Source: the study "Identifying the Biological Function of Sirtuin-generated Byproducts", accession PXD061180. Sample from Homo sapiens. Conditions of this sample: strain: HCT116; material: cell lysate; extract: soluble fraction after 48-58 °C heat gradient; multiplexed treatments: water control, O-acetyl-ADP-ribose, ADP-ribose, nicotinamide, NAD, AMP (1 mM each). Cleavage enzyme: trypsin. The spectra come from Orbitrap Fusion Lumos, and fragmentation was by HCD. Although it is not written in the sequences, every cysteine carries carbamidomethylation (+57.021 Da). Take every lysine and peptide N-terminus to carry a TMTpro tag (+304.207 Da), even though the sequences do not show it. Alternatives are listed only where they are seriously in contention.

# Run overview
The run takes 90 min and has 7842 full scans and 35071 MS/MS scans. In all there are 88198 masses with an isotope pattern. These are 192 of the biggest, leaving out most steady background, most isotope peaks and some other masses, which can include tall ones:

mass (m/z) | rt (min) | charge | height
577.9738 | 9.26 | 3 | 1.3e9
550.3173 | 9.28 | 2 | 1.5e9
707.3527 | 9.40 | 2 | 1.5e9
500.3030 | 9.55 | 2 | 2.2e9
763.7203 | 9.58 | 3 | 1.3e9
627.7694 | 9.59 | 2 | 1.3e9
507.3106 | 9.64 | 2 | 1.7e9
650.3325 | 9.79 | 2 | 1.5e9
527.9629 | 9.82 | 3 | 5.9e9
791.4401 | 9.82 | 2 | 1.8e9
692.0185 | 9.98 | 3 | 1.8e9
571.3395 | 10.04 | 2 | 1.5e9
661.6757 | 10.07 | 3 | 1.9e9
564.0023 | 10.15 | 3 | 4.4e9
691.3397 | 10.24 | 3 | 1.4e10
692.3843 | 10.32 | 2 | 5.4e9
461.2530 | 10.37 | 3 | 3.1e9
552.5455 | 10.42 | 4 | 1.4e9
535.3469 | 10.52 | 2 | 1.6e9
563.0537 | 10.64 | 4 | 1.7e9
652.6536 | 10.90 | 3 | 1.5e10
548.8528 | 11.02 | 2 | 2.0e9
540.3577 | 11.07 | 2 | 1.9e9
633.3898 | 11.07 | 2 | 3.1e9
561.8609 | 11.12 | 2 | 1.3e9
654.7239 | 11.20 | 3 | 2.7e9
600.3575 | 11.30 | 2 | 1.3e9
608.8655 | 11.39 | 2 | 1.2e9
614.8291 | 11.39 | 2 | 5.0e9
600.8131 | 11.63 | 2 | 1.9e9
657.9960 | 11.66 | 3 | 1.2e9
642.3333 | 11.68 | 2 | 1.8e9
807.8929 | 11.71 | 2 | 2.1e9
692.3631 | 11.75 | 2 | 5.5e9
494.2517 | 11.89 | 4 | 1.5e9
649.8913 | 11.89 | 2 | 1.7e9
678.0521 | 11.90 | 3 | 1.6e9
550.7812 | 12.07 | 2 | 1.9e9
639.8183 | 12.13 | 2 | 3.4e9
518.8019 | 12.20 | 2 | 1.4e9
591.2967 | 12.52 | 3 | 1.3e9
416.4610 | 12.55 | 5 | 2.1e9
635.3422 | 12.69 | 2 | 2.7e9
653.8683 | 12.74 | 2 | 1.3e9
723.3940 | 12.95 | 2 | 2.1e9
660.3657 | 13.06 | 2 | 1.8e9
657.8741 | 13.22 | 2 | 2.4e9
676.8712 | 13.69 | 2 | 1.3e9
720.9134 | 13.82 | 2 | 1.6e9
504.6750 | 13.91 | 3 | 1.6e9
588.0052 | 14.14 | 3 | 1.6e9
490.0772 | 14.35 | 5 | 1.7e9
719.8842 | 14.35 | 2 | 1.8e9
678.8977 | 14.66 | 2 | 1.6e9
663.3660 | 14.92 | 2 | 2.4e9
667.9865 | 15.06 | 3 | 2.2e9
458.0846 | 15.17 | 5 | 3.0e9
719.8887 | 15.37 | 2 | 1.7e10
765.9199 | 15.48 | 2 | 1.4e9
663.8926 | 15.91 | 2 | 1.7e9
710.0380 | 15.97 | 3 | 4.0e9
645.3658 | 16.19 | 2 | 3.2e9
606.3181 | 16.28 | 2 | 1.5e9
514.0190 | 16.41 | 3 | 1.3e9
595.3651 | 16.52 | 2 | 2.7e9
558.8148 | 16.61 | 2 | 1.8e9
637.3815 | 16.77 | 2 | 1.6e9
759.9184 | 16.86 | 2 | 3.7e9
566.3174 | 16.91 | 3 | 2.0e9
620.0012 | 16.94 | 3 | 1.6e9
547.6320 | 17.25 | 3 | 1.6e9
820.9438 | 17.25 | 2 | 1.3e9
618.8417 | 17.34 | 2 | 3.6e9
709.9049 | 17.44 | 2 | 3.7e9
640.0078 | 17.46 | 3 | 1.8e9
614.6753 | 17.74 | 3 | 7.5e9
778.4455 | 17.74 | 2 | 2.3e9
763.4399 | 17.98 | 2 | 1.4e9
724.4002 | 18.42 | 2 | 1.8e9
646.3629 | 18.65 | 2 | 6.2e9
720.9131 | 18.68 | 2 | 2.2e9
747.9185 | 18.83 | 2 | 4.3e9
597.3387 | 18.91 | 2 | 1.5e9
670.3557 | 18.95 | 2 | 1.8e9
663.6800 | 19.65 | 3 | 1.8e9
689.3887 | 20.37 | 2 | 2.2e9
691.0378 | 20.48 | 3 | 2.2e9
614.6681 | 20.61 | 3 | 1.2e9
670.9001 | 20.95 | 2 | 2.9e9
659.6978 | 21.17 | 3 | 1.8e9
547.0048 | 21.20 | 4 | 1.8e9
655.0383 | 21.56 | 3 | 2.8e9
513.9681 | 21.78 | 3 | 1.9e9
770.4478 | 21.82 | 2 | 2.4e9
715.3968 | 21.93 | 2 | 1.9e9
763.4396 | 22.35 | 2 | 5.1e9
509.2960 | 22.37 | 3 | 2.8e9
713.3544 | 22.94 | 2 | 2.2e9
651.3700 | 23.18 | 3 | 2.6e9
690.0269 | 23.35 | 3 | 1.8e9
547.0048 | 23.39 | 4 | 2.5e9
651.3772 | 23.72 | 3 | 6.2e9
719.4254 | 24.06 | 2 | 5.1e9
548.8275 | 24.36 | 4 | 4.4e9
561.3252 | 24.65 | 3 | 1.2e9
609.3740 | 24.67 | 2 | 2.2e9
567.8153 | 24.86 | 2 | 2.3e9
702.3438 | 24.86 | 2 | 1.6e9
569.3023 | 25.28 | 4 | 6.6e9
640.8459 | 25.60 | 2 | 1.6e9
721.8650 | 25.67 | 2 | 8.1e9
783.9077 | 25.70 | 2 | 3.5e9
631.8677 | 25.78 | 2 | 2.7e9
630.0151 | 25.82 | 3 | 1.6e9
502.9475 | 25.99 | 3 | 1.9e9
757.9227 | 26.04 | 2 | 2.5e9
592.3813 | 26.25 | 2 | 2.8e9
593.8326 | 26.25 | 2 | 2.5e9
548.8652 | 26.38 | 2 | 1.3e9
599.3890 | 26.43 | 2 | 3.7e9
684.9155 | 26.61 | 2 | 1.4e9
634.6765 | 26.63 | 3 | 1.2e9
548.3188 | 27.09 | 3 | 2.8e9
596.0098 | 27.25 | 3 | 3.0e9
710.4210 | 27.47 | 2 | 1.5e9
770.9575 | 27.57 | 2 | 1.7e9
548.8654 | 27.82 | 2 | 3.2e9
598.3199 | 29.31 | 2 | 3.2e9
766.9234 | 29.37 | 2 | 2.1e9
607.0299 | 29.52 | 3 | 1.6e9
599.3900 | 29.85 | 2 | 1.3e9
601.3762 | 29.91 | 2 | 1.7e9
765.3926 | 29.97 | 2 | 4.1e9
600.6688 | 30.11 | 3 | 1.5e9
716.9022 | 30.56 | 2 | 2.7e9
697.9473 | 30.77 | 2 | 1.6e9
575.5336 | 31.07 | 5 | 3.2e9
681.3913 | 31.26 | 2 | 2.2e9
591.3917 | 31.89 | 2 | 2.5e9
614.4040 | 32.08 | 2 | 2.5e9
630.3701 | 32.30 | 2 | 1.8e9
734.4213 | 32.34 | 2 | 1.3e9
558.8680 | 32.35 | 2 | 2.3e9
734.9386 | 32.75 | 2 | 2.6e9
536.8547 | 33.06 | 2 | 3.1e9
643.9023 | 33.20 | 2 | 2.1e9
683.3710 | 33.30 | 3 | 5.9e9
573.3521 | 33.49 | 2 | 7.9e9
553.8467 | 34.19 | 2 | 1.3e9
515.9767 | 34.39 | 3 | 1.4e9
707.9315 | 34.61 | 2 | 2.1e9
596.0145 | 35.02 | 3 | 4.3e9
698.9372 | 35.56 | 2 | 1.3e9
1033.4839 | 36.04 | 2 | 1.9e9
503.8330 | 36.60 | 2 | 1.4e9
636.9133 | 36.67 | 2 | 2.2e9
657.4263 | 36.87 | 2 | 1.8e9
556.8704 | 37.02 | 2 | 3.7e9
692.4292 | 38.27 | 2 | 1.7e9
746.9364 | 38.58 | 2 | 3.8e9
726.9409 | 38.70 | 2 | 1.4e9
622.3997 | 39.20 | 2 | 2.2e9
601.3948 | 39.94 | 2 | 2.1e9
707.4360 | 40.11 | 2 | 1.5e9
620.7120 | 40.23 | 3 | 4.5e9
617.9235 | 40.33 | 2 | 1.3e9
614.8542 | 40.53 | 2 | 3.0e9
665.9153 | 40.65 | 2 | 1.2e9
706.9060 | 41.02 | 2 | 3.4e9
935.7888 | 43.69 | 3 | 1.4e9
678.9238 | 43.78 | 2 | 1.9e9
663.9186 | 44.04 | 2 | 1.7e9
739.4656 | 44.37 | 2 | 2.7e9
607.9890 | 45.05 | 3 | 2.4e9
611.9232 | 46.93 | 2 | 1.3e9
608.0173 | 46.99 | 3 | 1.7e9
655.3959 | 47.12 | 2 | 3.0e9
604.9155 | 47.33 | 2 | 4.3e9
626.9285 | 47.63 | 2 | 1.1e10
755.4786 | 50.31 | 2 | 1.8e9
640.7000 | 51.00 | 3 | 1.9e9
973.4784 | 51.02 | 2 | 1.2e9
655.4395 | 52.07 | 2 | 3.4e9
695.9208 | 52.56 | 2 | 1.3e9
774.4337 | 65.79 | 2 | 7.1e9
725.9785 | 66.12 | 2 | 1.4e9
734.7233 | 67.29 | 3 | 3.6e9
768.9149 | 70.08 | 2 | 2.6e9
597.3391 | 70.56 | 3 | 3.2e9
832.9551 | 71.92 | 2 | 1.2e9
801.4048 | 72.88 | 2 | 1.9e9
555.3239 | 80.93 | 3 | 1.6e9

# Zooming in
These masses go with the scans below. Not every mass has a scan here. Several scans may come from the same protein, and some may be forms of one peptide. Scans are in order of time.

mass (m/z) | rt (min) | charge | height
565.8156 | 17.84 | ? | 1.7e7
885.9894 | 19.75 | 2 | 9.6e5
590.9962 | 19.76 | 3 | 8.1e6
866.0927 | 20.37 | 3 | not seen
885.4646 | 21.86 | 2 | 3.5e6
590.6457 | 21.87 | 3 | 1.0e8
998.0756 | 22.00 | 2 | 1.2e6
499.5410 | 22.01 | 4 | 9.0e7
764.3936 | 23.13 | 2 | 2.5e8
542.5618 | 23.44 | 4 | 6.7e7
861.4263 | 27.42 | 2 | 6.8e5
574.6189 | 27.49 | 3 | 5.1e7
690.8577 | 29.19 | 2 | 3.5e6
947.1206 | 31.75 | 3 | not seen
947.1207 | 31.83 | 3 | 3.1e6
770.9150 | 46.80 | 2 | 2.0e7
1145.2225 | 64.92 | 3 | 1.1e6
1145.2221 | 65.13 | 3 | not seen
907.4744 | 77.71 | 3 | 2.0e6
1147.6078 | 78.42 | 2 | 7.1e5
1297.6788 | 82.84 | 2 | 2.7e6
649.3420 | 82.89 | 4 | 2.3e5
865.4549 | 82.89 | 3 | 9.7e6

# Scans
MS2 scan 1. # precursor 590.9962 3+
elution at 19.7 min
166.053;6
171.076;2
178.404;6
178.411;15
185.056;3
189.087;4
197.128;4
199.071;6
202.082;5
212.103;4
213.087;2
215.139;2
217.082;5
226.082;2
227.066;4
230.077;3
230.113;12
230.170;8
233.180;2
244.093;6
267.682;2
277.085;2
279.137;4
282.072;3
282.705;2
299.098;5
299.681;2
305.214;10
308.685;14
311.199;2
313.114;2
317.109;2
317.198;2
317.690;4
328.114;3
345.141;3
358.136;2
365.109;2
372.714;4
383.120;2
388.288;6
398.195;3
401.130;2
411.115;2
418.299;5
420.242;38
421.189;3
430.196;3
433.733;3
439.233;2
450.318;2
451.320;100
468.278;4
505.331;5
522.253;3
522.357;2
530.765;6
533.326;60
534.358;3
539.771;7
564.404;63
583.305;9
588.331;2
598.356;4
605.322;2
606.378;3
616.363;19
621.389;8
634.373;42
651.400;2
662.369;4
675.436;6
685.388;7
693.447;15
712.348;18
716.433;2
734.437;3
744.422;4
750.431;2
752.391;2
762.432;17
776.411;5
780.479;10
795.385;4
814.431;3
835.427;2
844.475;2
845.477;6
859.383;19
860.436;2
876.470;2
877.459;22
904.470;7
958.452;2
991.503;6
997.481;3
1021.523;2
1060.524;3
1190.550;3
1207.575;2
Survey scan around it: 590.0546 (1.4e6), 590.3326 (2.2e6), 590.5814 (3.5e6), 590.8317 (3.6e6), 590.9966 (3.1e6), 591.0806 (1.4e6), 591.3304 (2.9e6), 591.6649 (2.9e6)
Candidates, best first: {"DITQDNSELK": "99%"}
From: Transmembrane anterior posterior transformation protein 1 homolog (TAPT1, Q6NXT6)
Marked peaks: 451.32 [y1 +K] | 564.40 [y2 +L] | 282.71 [y2++] | 693.45 [y3 +E] | 780.48 [y4 +S] | 420.24 [b1 +D] | 533.33 [b2 +I] | 634.37 [b3 +T] | 762.43 [b4 +Q] | 877.46 [b5 +D] | 991.50 [b6 +N] | 1207.58 [b8 +SE] | 675.44 [y3-H2O] | 616.36 [b3-H2O] | 744.42 [b4-H2O] | 860.44 [b5-NH3] | 1060.52 [b7-H2O] | 1190.55 [b8-NH3] | 505.33 [a2] | 606.38 [a3] | 734.44 [a4] | 189.09 [int. SE-CO] | 197.13 [int. IT-H2O] | 199.07 [int. SE-H2O] | 202.08 [int. NS] | 212.10 [int. TQ-H2O] | 215.14 [int. IT] | 217.08 [int. SE] | 230.08 [int. DN] | 230.11 [int. TQ] | 244.09 [int. QD] | 299.10 [int. DNS-H2O] | 317.11 [int. DNS] | 345.14 [int. TQD] | 358.14 [int. QDN] | 305.21 [cleaved tag]

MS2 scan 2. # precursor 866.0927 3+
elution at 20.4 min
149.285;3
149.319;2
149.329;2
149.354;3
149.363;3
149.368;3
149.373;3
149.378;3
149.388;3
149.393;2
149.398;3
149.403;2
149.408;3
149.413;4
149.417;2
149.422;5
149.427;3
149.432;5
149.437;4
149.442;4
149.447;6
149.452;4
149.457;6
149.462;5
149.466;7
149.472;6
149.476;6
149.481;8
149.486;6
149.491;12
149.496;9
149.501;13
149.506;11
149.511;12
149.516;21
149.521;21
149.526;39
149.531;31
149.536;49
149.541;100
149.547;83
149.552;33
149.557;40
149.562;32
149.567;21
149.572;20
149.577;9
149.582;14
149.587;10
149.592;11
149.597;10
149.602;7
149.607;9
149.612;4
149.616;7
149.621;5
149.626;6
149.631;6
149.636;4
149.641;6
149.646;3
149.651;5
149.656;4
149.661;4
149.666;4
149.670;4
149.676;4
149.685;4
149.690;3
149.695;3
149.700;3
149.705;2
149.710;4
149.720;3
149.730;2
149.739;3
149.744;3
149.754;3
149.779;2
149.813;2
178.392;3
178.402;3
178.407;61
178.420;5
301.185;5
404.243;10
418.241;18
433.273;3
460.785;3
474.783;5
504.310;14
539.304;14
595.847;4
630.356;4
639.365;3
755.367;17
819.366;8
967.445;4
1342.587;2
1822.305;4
Candidates, best first: {"QAPPHIELSNSSPDPM(+15.99)AEAER": "90%"}
From: PALM2-AKAP2 fusion protein (PALM2AKAP2, Q9Y2D5)
Marked peaks: 819.37 [y7] | 433.27 [b1 +Q] | 504.31 [b2 +A] | 418.24 [b5++ +PPH] | 474.78 [b6++ +I] | 539.30 [b7++ +E] | 595.85 [b8++ +L] | 639.37 [b9++ +S] | 755.37 [y7-CH4SO] | 967.45 [y9-CH4SO] | 1342.59 [y13-CH4SO] | 630.36 [b9-H2O++]

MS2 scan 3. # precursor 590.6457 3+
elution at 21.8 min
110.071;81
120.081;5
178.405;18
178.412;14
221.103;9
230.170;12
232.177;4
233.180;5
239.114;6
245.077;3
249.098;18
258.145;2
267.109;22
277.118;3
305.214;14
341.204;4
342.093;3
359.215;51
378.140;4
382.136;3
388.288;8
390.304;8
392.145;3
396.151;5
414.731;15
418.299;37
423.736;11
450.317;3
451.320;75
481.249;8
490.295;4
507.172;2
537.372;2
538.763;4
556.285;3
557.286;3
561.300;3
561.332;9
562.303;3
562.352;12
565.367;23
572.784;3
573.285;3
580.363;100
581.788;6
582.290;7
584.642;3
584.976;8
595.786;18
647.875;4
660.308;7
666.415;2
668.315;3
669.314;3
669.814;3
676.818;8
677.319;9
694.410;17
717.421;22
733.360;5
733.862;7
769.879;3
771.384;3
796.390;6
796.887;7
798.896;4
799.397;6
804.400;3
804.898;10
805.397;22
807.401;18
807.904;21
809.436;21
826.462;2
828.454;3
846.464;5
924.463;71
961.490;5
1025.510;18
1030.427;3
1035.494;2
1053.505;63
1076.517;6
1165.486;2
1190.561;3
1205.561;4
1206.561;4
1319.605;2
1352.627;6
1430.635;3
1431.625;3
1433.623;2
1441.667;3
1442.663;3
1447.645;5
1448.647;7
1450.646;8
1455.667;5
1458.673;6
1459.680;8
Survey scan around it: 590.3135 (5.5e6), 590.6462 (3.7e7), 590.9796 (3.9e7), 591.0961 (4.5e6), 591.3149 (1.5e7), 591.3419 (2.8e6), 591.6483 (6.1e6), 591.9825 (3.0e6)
Candidates, best first: {"LFEDDEHEK": "99%"}
From: PALM2-AKAP2 fusion protein (PALM2AKAP2, Q9Y2D5)
Marked peaks: 451.32 [y1 +K] | 580.36 [y2 +E] | 717.42 [y3 +H] | 359.22 [y3++] | 846.46 [y4 +E] | 423.74 [y4++] | 961.49 [y5 +D] | 481.25 [y5++] | 1076.52 [y6 +D] | 538.76 [y6++] | 1205.56 [y7 +E] | 1352.63 [y8 +F] | 676.82 [y8++] | 418.30 [b1 +L] | 565.37 [b2 +F] | 694.41 [b3 +E] | 809.44 [b4 +D] | 924.46 [b5 +D] | 1053.51 [b6 +E] | 1190.56 [b7 +H] | 595.79 [b7++] | 1319.61 [b8 +E] | 660.31 [b8++] | 562.35 [y2-H2O] | 828.45 [y4-H2O] | 414.73 [y4-H2O++] | 1035.49 [b6-H2O] | 390.30 [a1] | 537.37 [a2] | 666.42 [a3] | 1025.51 [a6] | 584.64 [prec-H2O+++] | 239.11 [int. EH-CO] | 245.08 [int. ED] | 249.10 [int. EH-H2O] | 267.11 [int. EH] | 277.12 [int. FE] | 378.14 [int. EHE-H2O] | 382.14 [int. DEH] | 392.15 [int. FED] | 396.15 [int. EHE] | 507.17 [int. FEDD] | 110.07 [immonium H] | 120.08 [immonium F] | 305.21 [cleaved tag] | 677.32 [y8++ isotope] | 1206.56 [y7 isotope]

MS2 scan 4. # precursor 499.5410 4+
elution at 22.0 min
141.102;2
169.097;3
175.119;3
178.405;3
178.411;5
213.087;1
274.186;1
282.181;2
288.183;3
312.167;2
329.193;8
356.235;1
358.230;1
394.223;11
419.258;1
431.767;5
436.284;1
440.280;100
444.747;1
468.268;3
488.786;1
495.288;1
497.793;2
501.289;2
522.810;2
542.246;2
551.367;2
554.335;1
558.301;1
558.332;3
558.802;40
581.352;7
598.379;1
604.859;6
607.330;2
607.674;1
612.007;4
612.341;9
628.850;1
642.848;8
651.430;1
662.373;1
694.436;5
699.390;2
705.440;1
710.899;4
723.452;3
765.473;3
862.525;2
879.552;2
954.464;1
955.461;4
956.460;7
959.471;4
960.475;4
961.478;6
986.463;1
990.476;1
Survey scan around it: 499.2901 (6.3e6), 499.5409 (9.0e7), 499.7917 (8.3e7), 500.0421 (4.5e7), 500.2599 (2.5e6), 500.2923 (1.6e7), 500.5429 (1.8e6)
Candidates, best first: {"NRPDTLDPALLRPGR": "99%"}
From: 26S proteasome regulatory subunit 10B (PSMC6, P62333)
Marked peaks: 175.12 [y1 +R] | 329.19 [y3 +PG] | 598.38 [y5 +LR] | 356.24 [y6++ +L] | 879.55 [y8 +PA] | 440.28 [y8++] | 497.79 [y9++ +D] | 554.34 [y10++ +L] | 604.86 [y11++ +T] | 662.37 [y12++ +D] | 710.90 [y13++ +P] | 419.26 [b1 +N] | 288.18 [b2++ +R] | 394.22 [b4++ +PD] | 444.75 [b5++ +T] | 501.29 [b6++ +L] | 558.80 [b7++ +D] | 607.33 [b8++ +P] | 642.85 [b9++ +A] | 699.39 [b10++ +L] | 312.17 [y3-NH3] | 468.27 [y4-NH3] | 581.35 [y5-NH3] | 694.44 [y6-NH3] | 765.47 [y7-NH3] | 862.53 [y8-NH3] | 431.77 [y8-NH3++] | 488.79 [y9-H2O++] | 558.33 [b2-NH3] | 495.29 [prec-NH3++++] | 141.10 [int. PA-CO] | 169.10 [int. PA] | 213.09 [int. PD] | 282.18 [int. PAL] | 542.25 [int. PDTLD] | 551.37 [int. PALLR]

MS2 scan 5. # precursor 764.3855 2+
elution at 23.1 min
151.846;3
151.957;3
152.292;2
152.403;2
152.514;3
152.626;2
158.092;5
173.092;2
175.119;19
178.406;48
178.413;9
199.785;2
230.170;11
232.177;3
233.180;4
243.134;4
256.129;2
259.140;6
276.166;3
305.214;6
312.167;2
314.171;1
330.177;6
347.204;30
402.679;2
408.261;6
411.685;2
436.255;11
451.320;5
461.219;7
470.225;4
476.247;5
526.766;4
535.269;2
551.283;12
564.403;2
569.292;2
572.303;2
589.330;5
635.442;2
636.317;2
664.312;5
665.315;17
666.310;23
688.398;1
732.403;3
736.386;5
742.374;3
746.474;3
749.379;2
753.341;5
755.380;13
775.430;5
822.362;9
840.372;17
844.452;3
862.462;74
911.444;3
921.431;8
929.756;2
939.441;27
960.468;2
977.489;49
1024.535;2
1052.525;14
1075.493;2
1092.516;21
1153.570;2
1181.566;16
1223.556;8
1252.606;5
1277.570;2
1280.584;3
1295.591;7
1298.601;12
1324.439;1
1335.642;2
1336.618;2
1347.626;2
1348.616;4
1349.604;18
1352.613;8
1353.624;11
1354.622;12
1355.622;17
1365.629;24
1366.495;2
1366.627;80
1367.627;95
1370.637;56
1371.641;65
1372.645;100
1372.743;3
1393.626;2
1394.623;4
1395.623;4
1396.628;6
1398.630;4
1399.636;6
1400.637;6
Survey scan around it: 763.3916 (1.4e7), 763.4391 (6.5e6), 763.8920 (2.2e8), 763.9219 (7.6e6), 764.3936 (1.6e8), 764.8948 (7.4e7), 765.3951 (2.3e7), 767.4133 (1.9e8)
Candidates, best first: {"MDDSSVLEATR": "99%"}
From: a variant or close relative of PALM2-AKAP2 fusion protein (PALM2AKAP2, Q9Y2D5)
Marked peaks: 175.12 [y1 +R] | 276.17 [y2 +T] | 347.20 [y3 +A] | 476.25 [y4 +E] | 589.33 [y5 +L] | 688.40 [y6 +V] | 775.43 [y7 +S] | 862.46 [y8 +S] | 977.49 [y9 +D] | 1092.52 [y10 +D] | 436.26 [b1 +M] | 551.28 [b2 +D] | 666.31 [b3 +D] | 753.34 [b4 +S] | 840.37 [b5 +S] | 939.44 [b6 +V] | 1052.53 [b7 +L] | 1181.57 [b8 +E] | 1252.61 [b9 +A] | 158.09 [y1-NH3] | 259.14 [y2-NH3] | 330.18 [y3-NH3] | 572.30 [y5-NH3] | 844.45 [y8-H2O] | 960.47 [y9-NH3] | 1075.49 [y10-NH3] | 822.36 [b5-H2O] | 921.43 [b6-H2O] | 1335.64 [b10-H2O] | 408.26 [a1] | 911.44 [a6] | 1024.54 [a7] | 1153.57 [a8] | 755.38 [prec-H2O++] | 314.17 [int. LEA] | 305.21 [cleaved tag]

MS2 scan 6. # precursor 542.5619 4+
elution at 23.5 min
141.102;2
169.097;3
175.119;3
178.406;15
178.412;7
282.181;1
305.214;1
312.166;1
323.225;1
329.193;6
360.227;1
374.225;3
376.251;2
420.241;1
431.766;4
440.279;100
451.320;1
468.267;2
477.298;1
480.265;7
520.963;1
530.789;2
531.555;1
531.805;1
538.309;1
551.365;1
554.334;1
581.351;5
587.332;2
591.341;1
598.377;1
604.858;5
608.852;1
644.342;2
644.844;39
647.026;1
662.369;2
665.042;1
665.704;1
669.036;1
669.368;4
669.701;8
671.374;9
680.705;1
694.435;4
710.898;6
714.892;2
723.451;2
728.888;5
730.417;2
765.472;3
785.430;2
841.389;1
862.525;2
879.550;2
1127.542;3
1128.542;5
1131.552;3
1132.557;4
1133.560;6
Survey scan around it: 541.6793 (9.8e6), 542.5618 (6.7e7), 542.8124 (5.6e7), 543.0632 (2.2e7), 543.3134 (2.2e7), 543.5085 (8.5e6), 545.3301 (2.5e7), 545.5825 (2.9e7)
Relative to scan 4, the neutral mass is about 172.08 Da heavier. The peaks in common include that scan's y3, y5, y8, y8++, y10++, y11++, y12++ and y13++. Shifted by that mass, divided by the ion's charge: scan 4's b1 to 591.34 (b3 here), b2++ to 374.23 (b4++ here), b4++ to 480.27 (b6++ here), b5++ to 530.79 (b7++ here), b6++ to 587.33 (b8++ here).
Candidates, best first: {"ATNRPDTLDPALLRPGR": "99%"}
From: 26S proteasome regulatory subunit 10B (PSMC6, P62333)
Marked peaks: 175.12 [y1 +R] | 329.19 [y3 +PG] | 598.38 [y5 +LR] | 879.55 [y8 +PAL] | 440.28 [y8++] | 554.33 [y10++ +LD] | 604.86 [y11++ +T] | 662.37 [y12++ +D] | 710.90 [y13++ +P] | 376.25 [b1 +A] | 477.30 [b2 +T] | 591.34 [b3 +N] | 374.23 [b4++ +R] | 480.27 [b6++ +PD] | 530.79 [b7++ +T] | 587.33 [b8++ +L] | 644.84 [b9++ +D] | 728.89 [b11++ +PA] | 785.43 [b12++ +L] | 665.04 [b16+++] | 312.17 [y3-NH3] | 468.27 [y4-NH3] | 581.35 [y5-NH3] | 694.44 [y6-NH3] | 765.47 [y7-NH3] | 862.53 [y8-NH3] | 431.77 [y8-NH3++] | 730.42 [b4-NH3] | 538.31 [prec-NH3++++] | 141.10 [int. PA-CO] | 169.10 [int. PA] | 282.18 [int. PAL] | 551.37 [int. PALLR] | 305.21 [cleaved tag]

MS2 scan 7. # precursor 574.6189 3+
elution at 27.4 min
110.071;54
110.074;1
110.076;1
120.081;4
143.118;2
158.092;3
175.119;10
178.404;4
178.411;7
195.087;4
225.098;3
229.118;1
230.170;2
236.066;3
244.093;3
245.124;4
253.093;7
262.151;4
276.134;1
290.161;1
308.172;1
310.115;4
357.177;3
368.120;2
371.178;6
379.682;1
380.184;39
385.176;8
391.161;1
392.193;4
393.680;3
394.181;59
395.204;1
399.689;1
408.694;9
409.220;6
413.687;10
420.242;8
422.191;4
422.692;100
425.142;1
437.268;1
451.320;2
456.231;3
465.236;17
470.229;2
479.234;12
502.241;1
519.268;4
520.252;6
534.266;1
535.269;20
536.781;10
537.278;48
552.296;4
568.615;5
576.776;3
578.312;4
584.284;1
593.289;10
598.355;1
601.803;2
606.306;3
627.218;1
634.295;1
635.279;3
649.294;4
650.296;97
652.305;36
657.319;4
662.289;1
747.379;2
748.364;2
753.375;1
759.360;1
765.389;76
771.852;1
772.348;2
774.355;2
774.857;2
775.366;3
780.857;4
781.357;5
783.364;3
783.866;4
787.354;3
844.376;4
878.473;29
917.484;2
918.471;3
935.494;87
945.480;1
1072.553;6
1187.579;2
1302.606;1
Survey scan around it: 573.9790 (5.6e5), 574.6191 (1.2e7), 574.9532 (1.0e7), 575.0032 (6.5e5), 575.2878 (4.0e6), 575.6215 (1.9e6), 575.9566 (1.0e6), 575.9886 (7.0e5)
Candidates, best first: {"DDDHGILDQFSR": "99%"}
From: PALM2-AKAP2 fusion protein (PALM2AKAP2, Q9Y2D5)
Marked peaks: 175.12 [y1 +R] | 262.15 [y2 +S] | 409.22 [y3 +F] | 537.28 [y4 +Q] | 652.31 [y5 +D] | 765.39 [y6 +L] | 878.47 [y7 +I] | 935.49 [y8 +G] | 1072.55 [y9 +H] | 536.78 [y9++] | 1187.58 [y10 +D] | 1302.61 [y11 +D] | 420.24 [b1 +D] | 535.27 [b2 +D] | 650.30 [b3 +D] | 787.35 [b4 +H] | 394.18 [b4++] | 844.38 [b5 +G] | 422.69 [b5++] | 479.23 [b6++ +I] | 593.29 [b8++ +LD] | 657.32 [b9++ +Q] | 158.09 [y1-NH3] | 245.12 [y2-NH3] | 392.19 [y3-NH3] | 519.27 [y4-H2O] | 520.25 [y4-NH3] | 634.30 [y5-H2O] | 635.28 [y5-NH3] | 747.38 [y6-H2O] | 748.36 [y6-NH3] | 917.48 [y8-H2O] | 918.47 [y8-NH3] | 385.18 [b4-H2O++] | 413.69 [b5-H2O++] | 470.23 [b6-H2O++] | 584.28 [b8-H2O++] | 759.36 [a4] | 568.62 [prec-H2O+++] | 195.09 [int. HG] | 225.10 [int. DH-CO] | 229.12 [int. LD] | 244.09 [int. DQ] | 253.09 [int. DH] | 276.13 [int. QF] | 308.17 [int. HGI] | 310.12 [int. DHG] | 357.18 [int. LDQ] | 368.12 [int. DDH] | 391.16 [int. DQF] | 425.14 [int. DDHG] | 110.07 [immonium H] | 120.08 [immonium F]

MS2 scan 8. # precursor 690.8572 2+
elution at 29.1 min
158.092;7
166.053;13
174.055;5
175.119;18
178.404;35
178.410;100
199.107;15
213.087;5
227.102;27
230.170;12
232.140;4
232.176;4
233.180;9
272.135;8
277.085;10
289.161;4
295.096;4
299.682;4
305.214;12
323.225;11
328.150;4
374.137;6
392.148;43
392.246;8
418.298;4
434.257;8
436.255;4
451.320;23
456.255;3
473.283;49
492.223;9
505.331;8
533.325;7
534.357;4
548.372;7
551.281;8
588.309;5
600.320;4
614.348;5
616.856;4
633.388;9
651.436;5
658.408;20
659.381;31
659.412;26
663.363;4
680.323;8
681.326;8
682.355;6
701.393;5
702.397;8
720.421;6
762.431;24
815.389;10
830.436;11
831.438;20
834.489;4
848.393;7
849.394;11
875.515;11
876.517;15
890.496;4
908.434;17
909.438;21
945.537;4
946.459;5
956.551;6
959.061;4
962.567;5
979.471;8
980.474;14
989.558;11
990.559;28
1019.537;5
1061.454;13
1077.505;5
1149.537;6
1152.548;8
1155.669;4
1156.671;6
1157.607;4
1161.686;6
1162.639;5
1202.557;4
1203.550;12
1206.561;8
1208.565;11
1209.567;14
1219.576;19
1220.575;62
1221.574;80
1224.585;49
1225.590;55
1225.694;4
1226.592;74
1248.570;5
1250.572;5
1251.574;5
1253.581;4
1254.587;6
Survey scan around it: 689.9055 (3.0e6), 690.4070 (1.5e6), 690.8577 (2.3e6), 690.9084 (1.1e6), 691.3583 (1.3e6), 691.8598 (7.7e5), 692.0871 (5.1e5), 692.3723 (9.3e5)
Candidates, best first: {"MDEIDAIGGR": "90%"}
From: 26S proteasome regulatory subunit 10B (PSMC6, P62333)
Marked peaks: 175.12 [y1 +R] | 232.14 [y2 +G] | 289.16 [y3 +G] | 473.28 [y5 +AI] | 588.31 [y6 +D] | 701.39 [y7 +I] | 830.44 [y8 +E] | 436.26 [b1 +M] | 551.28 [b2 +D] | 680.32 [b3 +E] | 908.43 [b5 +ID] | 979.47 [b6 +A] | 158.09 [y1-NH3] | 272.14 [y3-NH3] | 456.26 [y5-NH3] | 305.21 [cleaved tag]

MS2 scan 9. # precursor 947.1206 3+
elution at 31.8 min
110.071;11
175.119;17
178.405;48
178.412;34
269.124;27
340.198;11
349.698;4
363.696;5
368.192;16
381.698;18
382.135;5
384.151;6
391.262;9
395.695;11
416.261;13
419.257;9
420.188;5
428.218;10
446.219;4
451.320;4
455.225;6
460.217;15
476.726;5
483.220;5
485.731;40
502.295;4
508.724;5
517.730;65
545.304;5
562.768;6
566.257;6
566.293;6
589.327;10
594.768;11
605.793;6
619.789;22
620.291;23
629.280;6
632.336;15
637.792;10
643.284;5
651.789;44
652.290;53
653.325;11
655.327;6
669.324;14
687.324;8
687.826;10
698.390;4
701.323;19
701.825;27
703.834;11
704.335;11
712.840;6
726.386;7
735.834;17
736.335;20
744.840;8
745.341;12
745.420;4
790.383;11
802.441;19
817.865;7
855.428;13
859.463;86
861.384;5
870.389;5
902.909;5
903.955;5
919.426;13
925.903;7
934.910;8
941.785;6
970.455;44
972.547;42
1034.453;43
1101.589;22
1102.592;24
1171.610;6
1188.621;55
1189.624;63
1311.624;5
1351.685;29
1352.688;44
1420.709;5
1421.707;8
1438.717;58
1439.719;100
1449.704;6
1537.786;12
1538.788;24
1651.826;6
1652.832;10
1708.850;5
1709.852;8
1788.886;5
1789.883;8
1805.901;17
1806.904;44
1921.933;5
Candidates, best first: {"NM(+15.99)SHEDPGNVSYSEIGGLSEQIR": "99%"}
From: 26S proteasome regulatory subunit 10B (PSMC6, P62333)
Marked peaks: 175.12 [y1 +R] | 416.26 [y3 +QI] | 545.30 [y4 +E] | 632.34 [y5 +S] | 745.42 [y6 +L] | 802.44 [y7 +G] | 859.46 [y8 +G] | 972.55 [y9 +I] | 1101.59 [y10 +E] | 1188.62 [y11 +S] | 1351.69 [y12 +Y] | 1438.72 [y13 +S] | 1537.79 [y14 +V] | 1651.83 [y15 +N] | 1708.85 [y16 +G] | 1805.90 [y17 +P] | 419.26 [b1 +N] | 566.29 [b2 +M(+15.99)] | 653.33 [b3 +S] | 790.38 [b4 +H] | 395.70 [b4++] | 919.43 [b5 +E] | 460.22 [b5++] | 1034.45 [b6 +D] | 517.73 [b6++] | 566.26 [b7++ +P] | 594.77 [b8++ +G] | 651.79 [b9++ +N] | 701.32 [b10++ +V] | 744.84 [b11++ +S] | 1420.71 [y13-H2O] | 1788.89 [y17-NH3] | 502.30 [b2-CH4SO] | 589.33 [b3-CH4SO] | 726.39 [b4-CH4SO] | 855.43 [b5-CH4SO] | 970.46 [b6-CH4SO] | 508.72 [b6-H2O++] | 735.83 [b11-H2O++] | 817.87 [b12-NH3++] | 925.90 [b14-NH3++] | 391.26 [a1] | 269.12 [int. PGN] | 368.19 [int. PGNV] | 382.14 [int. HED] | 384.15 [int. DPGN] | 455.23 [int. PGNVS] | 110.07 [immonium H] | 652.29 [b9++ isotope] | 701.83 [b10++ isotope] | 736.34 [b11-H2O++ isotope] | 745.34 [b11++ isotope] | 1102.59 [y10 isotope] | 1189.62 [y11 isotope] | 1352.69 [y12 isotope] | 1421.71 [y13-H2O isotope] | 1439.72 [y13 isotope] | 1652.83 [y15 isotope] | 1709.85 [y16 isotope] | 1789.88 [y17-NH3 isotope]

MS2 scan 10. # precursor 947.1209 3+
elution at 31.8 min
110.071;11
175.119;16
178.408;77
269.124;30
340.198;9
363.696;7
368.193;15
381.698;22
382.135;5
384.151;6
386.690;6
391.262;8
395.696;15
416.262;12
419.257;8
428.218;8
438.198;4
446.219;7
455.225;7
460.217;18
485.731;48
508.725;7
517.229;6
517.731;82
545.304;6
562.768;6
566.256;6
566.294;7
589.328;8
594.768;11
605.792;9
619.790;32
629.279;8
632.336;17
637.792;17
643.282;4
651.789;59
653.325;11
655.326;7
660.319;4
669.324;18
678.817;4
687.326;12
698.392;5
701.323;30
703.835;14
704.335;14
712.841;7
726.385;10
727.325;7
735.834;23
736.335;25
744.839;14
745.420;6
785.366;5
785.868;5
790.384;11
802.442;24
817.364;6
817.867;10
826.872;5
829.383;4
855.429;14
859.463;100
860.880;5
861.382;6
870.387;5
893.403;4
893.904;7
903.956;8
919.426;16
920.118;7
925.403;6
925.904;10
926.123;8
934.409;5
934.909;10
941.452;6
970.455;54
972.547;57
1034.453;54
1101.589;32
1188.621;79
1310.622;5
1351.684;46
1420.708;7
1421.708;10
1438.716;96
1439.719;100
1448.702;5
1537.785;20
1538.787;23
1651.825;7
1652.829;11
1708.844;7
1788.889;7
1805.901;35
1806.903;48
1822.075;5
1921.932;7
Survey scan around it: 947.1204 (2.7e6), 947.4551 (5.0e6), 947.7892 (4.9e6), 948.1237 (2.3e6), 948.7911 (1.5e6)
The same precursor as scan 9 and at about the same time. Shared peaks include that scan's y10, y11, y12, y13, y14, y15, y16 and y17.
Candidates, best first: {"NM(+15.99)SHEDPGNVSYSEIGGLSEQIR": "99%"}
From: 26S proteasome regulatory subunit 10B (PSMC6, P62333)
Marked peaks: 175.12 [y1 +R] | 416.26 [y3 +QI] | 545.30 [y4 +E] | 632.34 [y5 +S] | 745.42 [y6 +L] | 802.44 [y7 +G] | 859.46 [y8 +G] | 972.55 [y9 +I] | 1101.59 [y10 +E] | 1188.62 [y11 +S] | 1351.68 [y12 +Y] | 1438.72 [y13 +S] | 1537.79 [y14 +V] | 1651.83 [y15 +N] | 1708.84 [y16 +G] | 1805.90 [y17 +P] | 419.26 [b1 +N] | 566.29 [b2 +M(+15.99)] | 653.33 [b3 +S] | 790.38 [b4 +H] | 395.70 [b4++] | 919.43 [b5 +E] | 460.22 [b5++] | 1034.45 [b6 +D] | 517.73 [b6++] | 566.26 [b7++ +P] | 594.77 [b8++ +G] | 651.79 [b9++ +N] | 701.32 [b10++ +V] | 744.84 [b11++ +S] | 934.41 [b14++ +YSE] | 1420.71 [y13-H2O] | 1788.89 [y17-NH3] | 589.33 [b3-CH4SO] | 726.39 [b4-CH4SO] | 386.69 [b4-H2O++] | 855.43 [b5-CH4SO] | 970.46 [b6-CH4SO] | 508.73 [b6-H2O++] | 735.83 [b11-H2O++] | 817.36 [b12-H2O++] | 860.88 [b13-H2O++] | 861.38 [b13-NH3++] | 925.40 [b14-H2O++] | 391.26 [a1] | 941.45 [prec-NH3+++] | 269.12 [int. PGN] | 368.19 [int. PGNV] | 382.14 [int. HED] | 384.15 [int. DPGN] | 455.23 [int. PGNVS] | 110.07 [immonium H] | 736.34 [b11-H2O++ isotope] | 817.87 [b12-H2O++ isotope] | 925.90 [b14-H2O++ isotope] | 934.91 [b14++ isotope] | 1421.71 [y13-H2O isotope] | 1439.72 [y13 isotope] | 1538.79 [y14 isotope] | 1652.83 [y15 isotope] | 1806.90 [y17 isotope]

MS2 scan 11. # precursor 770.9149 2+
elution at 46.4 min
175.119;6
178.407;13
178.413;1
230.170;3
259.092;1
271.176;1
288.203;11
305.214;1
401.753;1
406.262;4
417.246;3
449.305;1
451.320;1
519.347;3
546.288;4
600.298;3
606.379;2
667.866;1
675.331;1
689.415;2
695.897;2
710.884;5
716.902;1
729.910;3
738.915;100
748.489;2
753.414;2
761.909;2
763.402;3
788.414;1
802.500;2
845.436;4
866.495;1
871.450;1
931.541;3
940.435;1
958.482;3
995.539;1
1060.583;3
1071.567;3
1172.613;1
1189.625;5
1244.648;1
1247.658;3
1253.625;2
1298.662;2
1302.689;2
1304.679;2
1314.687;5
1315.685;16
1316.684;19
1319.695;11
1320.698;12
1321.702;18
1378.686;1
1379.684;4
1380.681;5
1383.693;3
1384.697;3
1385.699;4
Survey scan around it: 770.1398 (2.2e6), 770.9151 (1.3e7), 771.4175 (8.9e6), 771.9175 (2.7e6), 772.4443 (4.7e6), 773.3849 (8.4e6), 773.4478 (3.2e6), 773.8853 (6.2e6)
Candidates, best first: {"TLSM(+15.99)IEEEIR": "90%"}
From: PALM2-AKAP2 fusion protein (PALM2AKAP2, Q9Y2D5)
Marked peaks: 175.12 [y1 +R] | 288.20 [y2 +I] | 417.25 [y3 +E] | 546.29 [y4 +E] | 675.33 [y5 +E] | 788.41 [y6 +I] | 406.26 [b1 +T] | 519.35 [b2 +L] | 606.38 [b3 +S] | 753.41 [b4 +M(+15.99)] | 866.50 [b5 +I] | 995.54 [b6 +E] | 1253.63 [b8 +EE] | 271.18 [y2-NH3] | 871.45 [y7-CH4SO] | 958.48 [y8-CH4SO] | 1071.57 [y9-CH4SO] | 689.42 [b4-CH4SO] | 802.50 [b5-CH4SO] | 931.54 [b6-CH4SO] | 1060.58 [b7-CH4SO] | 1189.63 [b8-CH4SO] | 738.92 [prec-CH4SO++] | 761.91 [prec-H2O++] | 305.21 [cleaved tag]

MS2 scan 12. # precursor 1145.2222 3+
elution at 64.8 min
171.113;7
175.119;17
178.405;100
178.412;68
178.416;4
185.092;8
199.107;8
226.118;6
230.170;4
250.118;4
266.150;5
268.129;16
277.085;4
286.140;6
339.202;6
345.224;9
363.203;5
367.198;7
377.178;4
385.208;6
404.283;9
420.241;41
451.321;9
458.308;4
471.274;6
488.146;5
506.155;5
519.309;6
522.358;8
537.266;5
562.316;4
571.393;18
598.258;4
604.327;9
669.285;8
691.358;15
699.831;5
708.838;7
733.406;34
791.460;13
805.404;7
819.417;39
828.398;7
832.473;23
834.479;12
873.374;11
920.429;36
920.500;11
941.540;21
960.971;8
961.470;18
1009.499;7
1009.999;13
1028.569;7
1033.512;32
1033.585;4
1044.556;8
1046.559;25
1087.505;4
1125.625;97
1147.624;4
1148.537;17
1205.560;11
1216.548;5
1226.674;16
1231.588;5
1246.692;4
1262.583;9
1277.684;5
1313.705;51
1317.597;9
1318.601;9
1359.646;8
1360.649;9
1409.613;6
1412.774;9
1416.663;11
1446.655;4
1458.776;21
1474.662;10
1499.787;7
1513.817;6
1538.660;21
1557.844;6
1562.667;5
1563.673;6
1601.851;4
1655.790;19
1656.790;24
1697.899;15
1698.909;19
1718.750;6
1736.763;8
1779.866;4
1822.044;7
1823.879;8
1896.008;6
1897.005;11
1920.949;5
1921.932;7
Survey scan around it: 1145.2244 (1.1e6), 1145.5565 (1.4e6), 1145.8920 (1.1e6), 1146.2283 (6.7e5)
Candidates, best first: {"GEAEQPGGSGGQGPPPAPQLTETLGFYESDR": "90%"}
From: Transmembrane anterior posterior transformation protein 1 homolog (TAPT1, Q6NXT6)
Marked peaks: 175.12 [y1 +R] | 377.18 [y3 +SD] | 669.29 [y5 +YE] | 873.37 [y7 +GF] | 1087.51 [y9 +TL] | 1216.55 [y10 +E] | 1317.60 [y11 +T] | 1655.79 [y14 +PQL] | 828.40 [y14++] | 1823.88 [y16 +PA] | 1920.95 [y17 +P] | 960.97 [y17++] | 1009.50 [y18++ +P] | 562.32 [b3 +GEA] | 691.36 [b4 +E] | 819.42 [b5 +Q] | 1231.59 [b11] | 1359.65 [b12 +Q] | 1416.66 [b13 +G] | 961.47 [y17++ isotope] | 1010.00 [y18++ isotope] | 1318.60 [y11 isotope] | 1360.65 [b12 isotope] | 1656.79 [y14 isotope]
Looks chimeric with: DPSSNDINGGM(+15.99)EPTPSTVSTPSPSADLLGLR (3+, m/z 1144.90): 345.22 [y3] | 458.31 [y4] | 571.39 [y5] | 604.33 [b3] | 805.40 [b5] | 920.43 [b6] | 941.54 [y9] | 1028.57 [y10] | 1033.51 [b7] | 1125.63 [y11] | 1226.67 [y12] | 1313.71 [y13] | 1412.77 [y14] | 1513.82 [y15] | 1697.90 [y17] | 1896.01 [y19]

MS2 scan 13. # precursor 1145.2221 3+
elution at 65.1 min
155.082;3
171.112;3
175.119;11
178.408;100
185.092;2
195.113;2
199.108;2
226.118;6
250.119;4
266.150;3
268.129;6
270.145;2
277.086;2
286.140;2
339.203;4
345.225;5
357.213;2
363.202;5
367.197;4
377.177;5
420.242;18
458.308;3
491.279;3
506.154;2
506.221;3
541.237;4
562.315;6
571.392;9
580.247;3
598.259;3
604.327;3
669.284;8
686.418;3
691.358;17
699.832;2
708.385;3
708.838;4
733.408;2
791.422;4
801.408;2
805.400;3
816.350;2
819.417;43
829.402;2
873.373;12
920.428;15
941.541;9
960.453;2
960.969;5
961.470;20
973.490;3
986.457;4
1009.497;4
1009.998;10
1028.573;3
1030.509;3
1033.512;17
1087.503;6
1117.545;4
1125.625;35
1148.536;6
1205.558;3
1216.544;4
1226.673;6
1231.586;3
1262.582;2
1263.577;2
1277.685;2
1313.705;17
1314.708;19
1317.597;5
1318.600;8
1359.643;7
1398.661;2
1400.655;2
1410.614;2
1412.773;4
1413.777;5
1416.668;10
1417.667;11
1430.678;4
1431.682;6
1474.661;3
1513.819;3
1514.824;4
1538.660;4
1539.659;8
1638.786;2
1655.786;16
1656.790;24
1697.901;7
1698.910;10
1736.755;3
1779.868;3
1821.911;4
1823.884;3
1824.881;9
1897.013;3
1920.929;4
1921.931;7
The same precursor as scan 12 and at about the same time. The peaks in common include that scan's y9, y10, y11, y14, y16, y17, y17++ and y18++.
Candidates, best first: {"GEAEQPGGSGGQGPPPAPQLTETLGFYESDR": "99%"}
From: Transmembrane anterior posterior transformation protein 1 homolog (TAPT1, Q6NXT6)
Marked peaks: 175.12 [y1 +R] | 377.18 [y3 +SD] | 506.22 [y4 +E] | 669.28 [y5 +Y] | 816.35 [y6 +F] | 873.37 [y7 +G] | 986.46 [y8 +L] | 1087.50 [y9 +T] | 1216.54 [y10 +E] | 1317.60 [y11 +T] | 1430.68 [y12 +L] | 1655.79 [y14 +PQ] | 1823.88 [y16 +PA] | 1920.93 [y17 +P] | 960.97 [y17++] | 1009.50 [y18++ +P] | 491.28 [b2 +GE] | 562.32 [b3 +A] | 691.36 [b4 +E] | 819.42 [b5 +Q] | 973.49 [b7 +PG] | 1030.51 [b8 +G] | 1117.55 [b9 +S] | 1231.59 [b11 +GG] | 1359.64 [b12 +Q] | 1416.67 [b13 +G] | 801.41 [b5-H2O] | 1398.66 [b13-H2O] | 791.42 [a5] | 266.15 [int. PPA] | 339.20 [int. PQL] | 363.20 [int. PPPA] | 1318.60 [y11 isotope] | 1417.67 [b13 isotope] | 1431.68 [y12 isotope] | 1656.79 [y14 isotope] | 1921.93 [y17 isotope]

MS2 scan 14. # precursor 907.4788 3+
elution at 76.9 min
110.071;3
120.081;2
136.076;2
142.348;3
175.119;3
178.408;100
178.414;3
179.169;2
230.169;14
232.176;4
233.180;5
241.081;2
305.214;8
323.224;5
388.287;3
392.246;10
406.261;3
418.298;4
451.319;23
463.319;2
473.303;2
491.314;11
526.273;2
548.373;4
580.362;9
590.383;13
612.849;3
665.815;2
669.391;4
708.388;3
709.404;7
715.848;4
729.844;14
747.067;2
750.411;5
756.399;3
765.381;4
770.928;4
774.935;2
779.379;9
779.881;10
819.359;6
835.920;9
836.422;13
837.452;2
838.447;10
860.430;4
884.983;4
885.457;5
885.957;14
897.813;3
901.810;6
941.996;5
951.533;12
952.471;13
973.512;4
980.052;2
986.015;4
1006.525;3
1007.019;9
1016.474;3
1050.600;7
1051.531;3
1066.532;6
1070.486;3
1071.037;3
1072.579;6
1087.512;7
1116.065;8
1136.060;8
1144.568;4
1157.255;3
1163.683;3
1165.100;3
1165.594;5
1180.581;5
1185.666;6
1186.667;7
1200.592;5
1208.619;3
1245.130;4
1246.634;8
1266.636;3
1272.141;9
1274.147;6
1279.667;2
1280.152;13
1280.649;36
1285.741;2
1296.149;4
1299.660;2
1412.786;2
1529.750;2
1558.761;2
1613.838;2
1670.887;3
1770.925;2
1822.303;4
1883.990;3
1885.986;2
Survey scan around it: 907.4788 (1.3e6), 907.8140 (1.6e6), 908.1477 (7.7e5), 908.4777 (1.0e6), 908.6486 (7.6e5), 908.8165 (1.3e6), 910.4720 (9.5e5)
Candidates, best first: none found

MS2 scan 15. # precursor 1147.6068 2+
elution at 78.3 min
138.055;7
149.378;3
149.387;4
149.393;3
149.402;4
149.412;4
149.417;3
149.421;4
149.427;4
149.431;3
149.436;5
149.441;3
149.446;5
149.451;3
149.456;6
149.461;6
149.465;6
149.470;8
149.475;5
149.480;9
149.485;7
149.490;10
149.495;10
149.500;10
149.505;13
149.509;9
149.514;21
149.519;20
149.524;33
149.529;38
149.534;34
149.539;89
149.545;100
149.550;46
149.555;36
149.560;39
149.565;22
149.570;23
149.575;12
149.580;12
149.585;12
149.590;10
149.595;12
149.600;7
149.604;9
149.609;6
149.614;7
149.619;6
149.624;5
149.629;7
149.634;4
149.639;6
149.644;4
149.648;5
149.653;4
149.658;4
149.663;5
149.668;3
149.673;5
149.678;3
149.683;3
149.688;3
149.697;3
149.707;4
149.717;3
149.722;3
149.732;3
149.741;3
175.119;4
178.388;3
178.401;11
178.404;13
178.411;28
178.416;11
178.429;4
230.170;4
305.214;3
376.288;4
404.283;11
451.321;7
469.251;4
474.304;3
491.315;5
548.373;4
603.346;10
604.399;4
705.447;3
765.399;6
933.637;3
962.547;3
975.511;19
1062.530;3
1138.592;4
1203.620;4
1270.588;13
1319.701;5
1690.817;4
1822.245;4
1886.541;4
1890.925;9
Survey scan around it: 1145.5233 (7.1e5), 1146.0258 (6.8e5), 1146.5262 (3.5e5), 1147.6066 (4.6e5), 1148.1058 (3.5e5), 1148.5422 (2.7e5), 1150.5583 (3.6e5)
Candidates, best first: {"VSLTQEELDSGLDELSVR": "90%"}
From: PALM2-AKAP2 fusion protein (PALM2AKAP2, Q9Y2D5)
Marked peaks: 175.12 [y1 +R] | 474.30 [y4 +LSV] | 603.35 [y5 +E] | 975.51 [y9] | 1203.62 [y11 +LD] | 1690.82 [y15] | 1890.93 [y17 +SL] | 404.28 [b1 +V] | 491.32 [b2 +S] | 604.40 [b3 +L] | 705.45 [b4 +T] | 962.55 [b6 +QE] | 1319.70 [b9 +ELD] | 376.29 [a1] | 1138.59 [prec-H2O++] | 305.21 [cleaved tag]

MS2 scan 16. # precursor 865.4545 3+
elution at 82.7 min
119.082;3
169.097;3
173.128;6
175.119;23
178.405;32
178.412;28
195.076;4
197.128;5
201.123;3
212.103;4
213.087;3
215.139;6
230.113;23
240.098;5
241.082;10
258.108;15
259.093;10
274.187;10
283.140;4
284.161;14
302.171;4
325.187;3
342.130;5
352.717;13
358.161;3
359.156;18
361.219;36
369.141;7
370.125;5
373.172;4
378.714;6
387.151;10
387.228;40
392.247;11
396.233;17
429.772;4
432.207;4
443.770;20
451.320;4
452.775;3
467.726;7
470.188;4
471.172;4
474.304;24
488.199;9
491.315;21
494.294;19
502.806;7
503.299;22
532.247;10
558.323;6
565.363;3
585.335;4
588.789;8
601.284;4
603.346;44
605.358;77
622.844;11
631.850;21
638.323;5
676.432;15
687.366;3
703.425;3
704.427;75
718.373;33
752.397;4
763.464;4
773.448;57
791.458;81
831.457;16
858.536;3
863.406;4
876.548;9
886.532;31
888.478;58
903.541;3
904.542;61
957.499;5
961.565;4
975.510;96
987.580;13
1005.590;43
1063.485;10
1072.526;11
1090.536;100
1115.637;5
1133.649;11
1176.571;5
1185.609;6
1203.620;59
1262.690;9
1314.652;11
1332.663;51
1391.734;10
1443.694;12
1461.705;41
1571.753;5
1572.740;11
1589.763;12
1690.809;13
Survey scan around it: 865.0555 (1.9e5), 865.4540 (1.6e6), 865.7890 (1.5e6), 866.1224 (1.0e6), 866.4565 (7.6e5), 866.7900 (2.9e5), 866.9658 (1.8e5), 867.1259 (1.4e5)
Against scan 15, the neutral mass is about 300.14 Da heavier. The peaks in common include that scan's y1, y4, y5, y9, y11 and y15. Moved by the same mass: scan 15's b1 to 704.43 (b4 here), b2 to 791.46 (b5 here), b3 to 904.54 (b6 here), b4 to 1005.59 (b7 here), b6 to 1262.69 (b9 here).
Candidates, best first: {"SVNVSLTQEELDSGLDELSVR": "99%"}
From: PALM2-AKAP2 fusion protein (PALM2AKAP2, Q9Y2D5)
Marked peaks: 175.12 [y1 +R] | 274.19 [y2 +V] | 361.22 [y3 +S] | 474.30 [y4 +L] | 603.35 [y5 +E] | 718.37 [y6 +D] | 831.46 [y7 +L] | 888.48 [y8 +G] | 975.51 [y9 +S] | 1090.54 [y10 +D] | 1203.62 [y11 +L] | 1332.66 [y12 +E] | 1461.71 [y13 +E] | 1589.76 [y14 +Q] | 1690.81 [y15 +T] | 392.25 [b1 +S] | 491.32 [b2 +V] | 605.36 [b3 +N] | 704.43 [b4 +V] | 791.46 [b5 +S] | 904.54 [b6 +L] | 1005.59 [b7 +T] | 1133.65 [b8 +Q] | 1262.69 [b9 +E] | 1391.73 [b10 +E] | 585.34 [y5-H2O] | 957.50 [y9-H2O] | 1072.53 [y10-H2O] | 1185.61 [y11-H2O] | 1314.65 [y12-H2O] | 1443.69 [y13-H2O] | 1571.75 [y14-H2O] | 1572.74 [y14-NH3] | 773.45 [b5-H2O] | 886.53 [b6-H2O] | 987.58 [b7-H2O] | 1115.64 [b8-H2O] | 676.43 [a4] | 763.46 [a5] | 876.55 [a6] | 173.13 [int. SL-CO] | 197.13 [int. LT-H2O] | 201.12 [int. SL] | 212.10 [int. TQ-H2O] | 215.14 [int. LT] | 230.11 [int. TQ] | 240.10 [int. QE-H2O] | 241.08 [int. EE-H2O] | 258.11 [int. QE] | 259.09 [int. EE] | 284.16 [int. SLT-H2O] | 302.17 [int. SLT] | 358.16 [int. ELD] | 359.16 [int. TQE] | 369.14 [int. QEE-H2O] | 373.17 [int. LDSG] | 387.15 [int. QEE] | 488.20 [int. TQEE]

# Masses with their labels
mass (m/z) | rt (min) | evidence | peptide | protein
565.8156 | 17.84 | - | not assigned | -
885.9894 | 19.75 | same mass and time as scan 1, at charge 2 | DITQDNSELK | TAPT1
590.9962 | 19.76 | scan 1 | DITQDNSELK | TAPT1
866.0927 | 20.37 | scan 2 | QAPPHIELSNSSPDPM(+15.99)AEAER | PALM2AKAP2
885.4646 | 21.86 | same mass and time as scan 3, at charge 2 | LFEDDEHEK | PALM2AKAP2
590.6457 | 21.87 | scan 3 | LFEDDEHEK | PALM2AKAP2
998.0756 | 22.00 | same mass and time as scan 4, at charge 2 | NRPDTLDPALLRPGR | PSMC6
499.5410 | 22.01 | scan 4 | NRPDTLDPALLRPGR | PSMC6
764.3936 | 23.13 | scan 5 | MDDSSVLEATR | a variant or close relative of PALM2AKAP2
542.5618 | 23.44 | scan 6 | ATNRPDTLDPALLRPGR | PSMC6
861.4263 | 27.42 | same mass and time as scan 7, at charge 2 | DDDHGILDQFSR | PALM2AKAP2
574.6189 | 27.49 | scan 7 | DDDHGILDQFSR | PALM2AKAP2
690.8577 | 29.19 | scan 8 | MDEIDAIGGR | PSMC6
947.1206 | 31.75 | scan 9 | NM(+15.99)SHEDPGNVSYSEIGGLSEQIR | PSMC6
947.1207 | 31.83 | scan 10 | NM(+15.99)SHEDPGNVSYSEIGGLSEQIR | PSMC6
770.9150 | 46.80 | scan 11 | TLSM(+15.99)IEEEIR | PALM2AKAP2
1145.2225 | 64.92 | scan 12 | GEAEQPGGSGGQGPPPAPQLTETLGFYESDR | TAPT1
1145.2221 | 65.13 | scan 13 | GEAEQPGGSGGQGPPPAPQLTETLGFYESDR | TAPT1
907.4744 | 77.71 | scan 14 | not assigned | -
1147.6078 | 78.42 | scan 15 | VSLTQEELDSGLDELSVR | PALM2AKAP2
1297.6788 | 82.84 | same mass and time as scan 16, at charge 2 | SVNVSLTQEELDSGLDELSVR | PALM2AKAP2
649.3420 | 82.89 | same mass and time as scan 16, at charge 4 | SVNVSLTQEELDSGLDELSVR | PALM2AKAP2
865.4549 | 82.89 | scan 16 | SVNVSLTQEELDSGLDELSVR | PALM2AKAP2

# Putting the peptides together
- Scans 1, 12 and 13: 2 peptides of Transmembrane anterior posterior transformation protein 1 homolog (TAPT1, Q6NXT6). These scans cover residues 27-57 and 536-545 of its 567 residues.
- Scans 2, 3, 5, 7, 11, 15 and 16: 7 peptides of PALM2-AKAP2 fusion protein (PALM2AKAP2, Q9Y2D5) or of its close relatives.
- Scans 4, 6, 8, 9 and 10: 4 peptides of 26S proteasome regulatory subunit 10B (PSMC6, P62333). These scans cover residues 121-143, 232-241 and 278-294 of its 389 residues.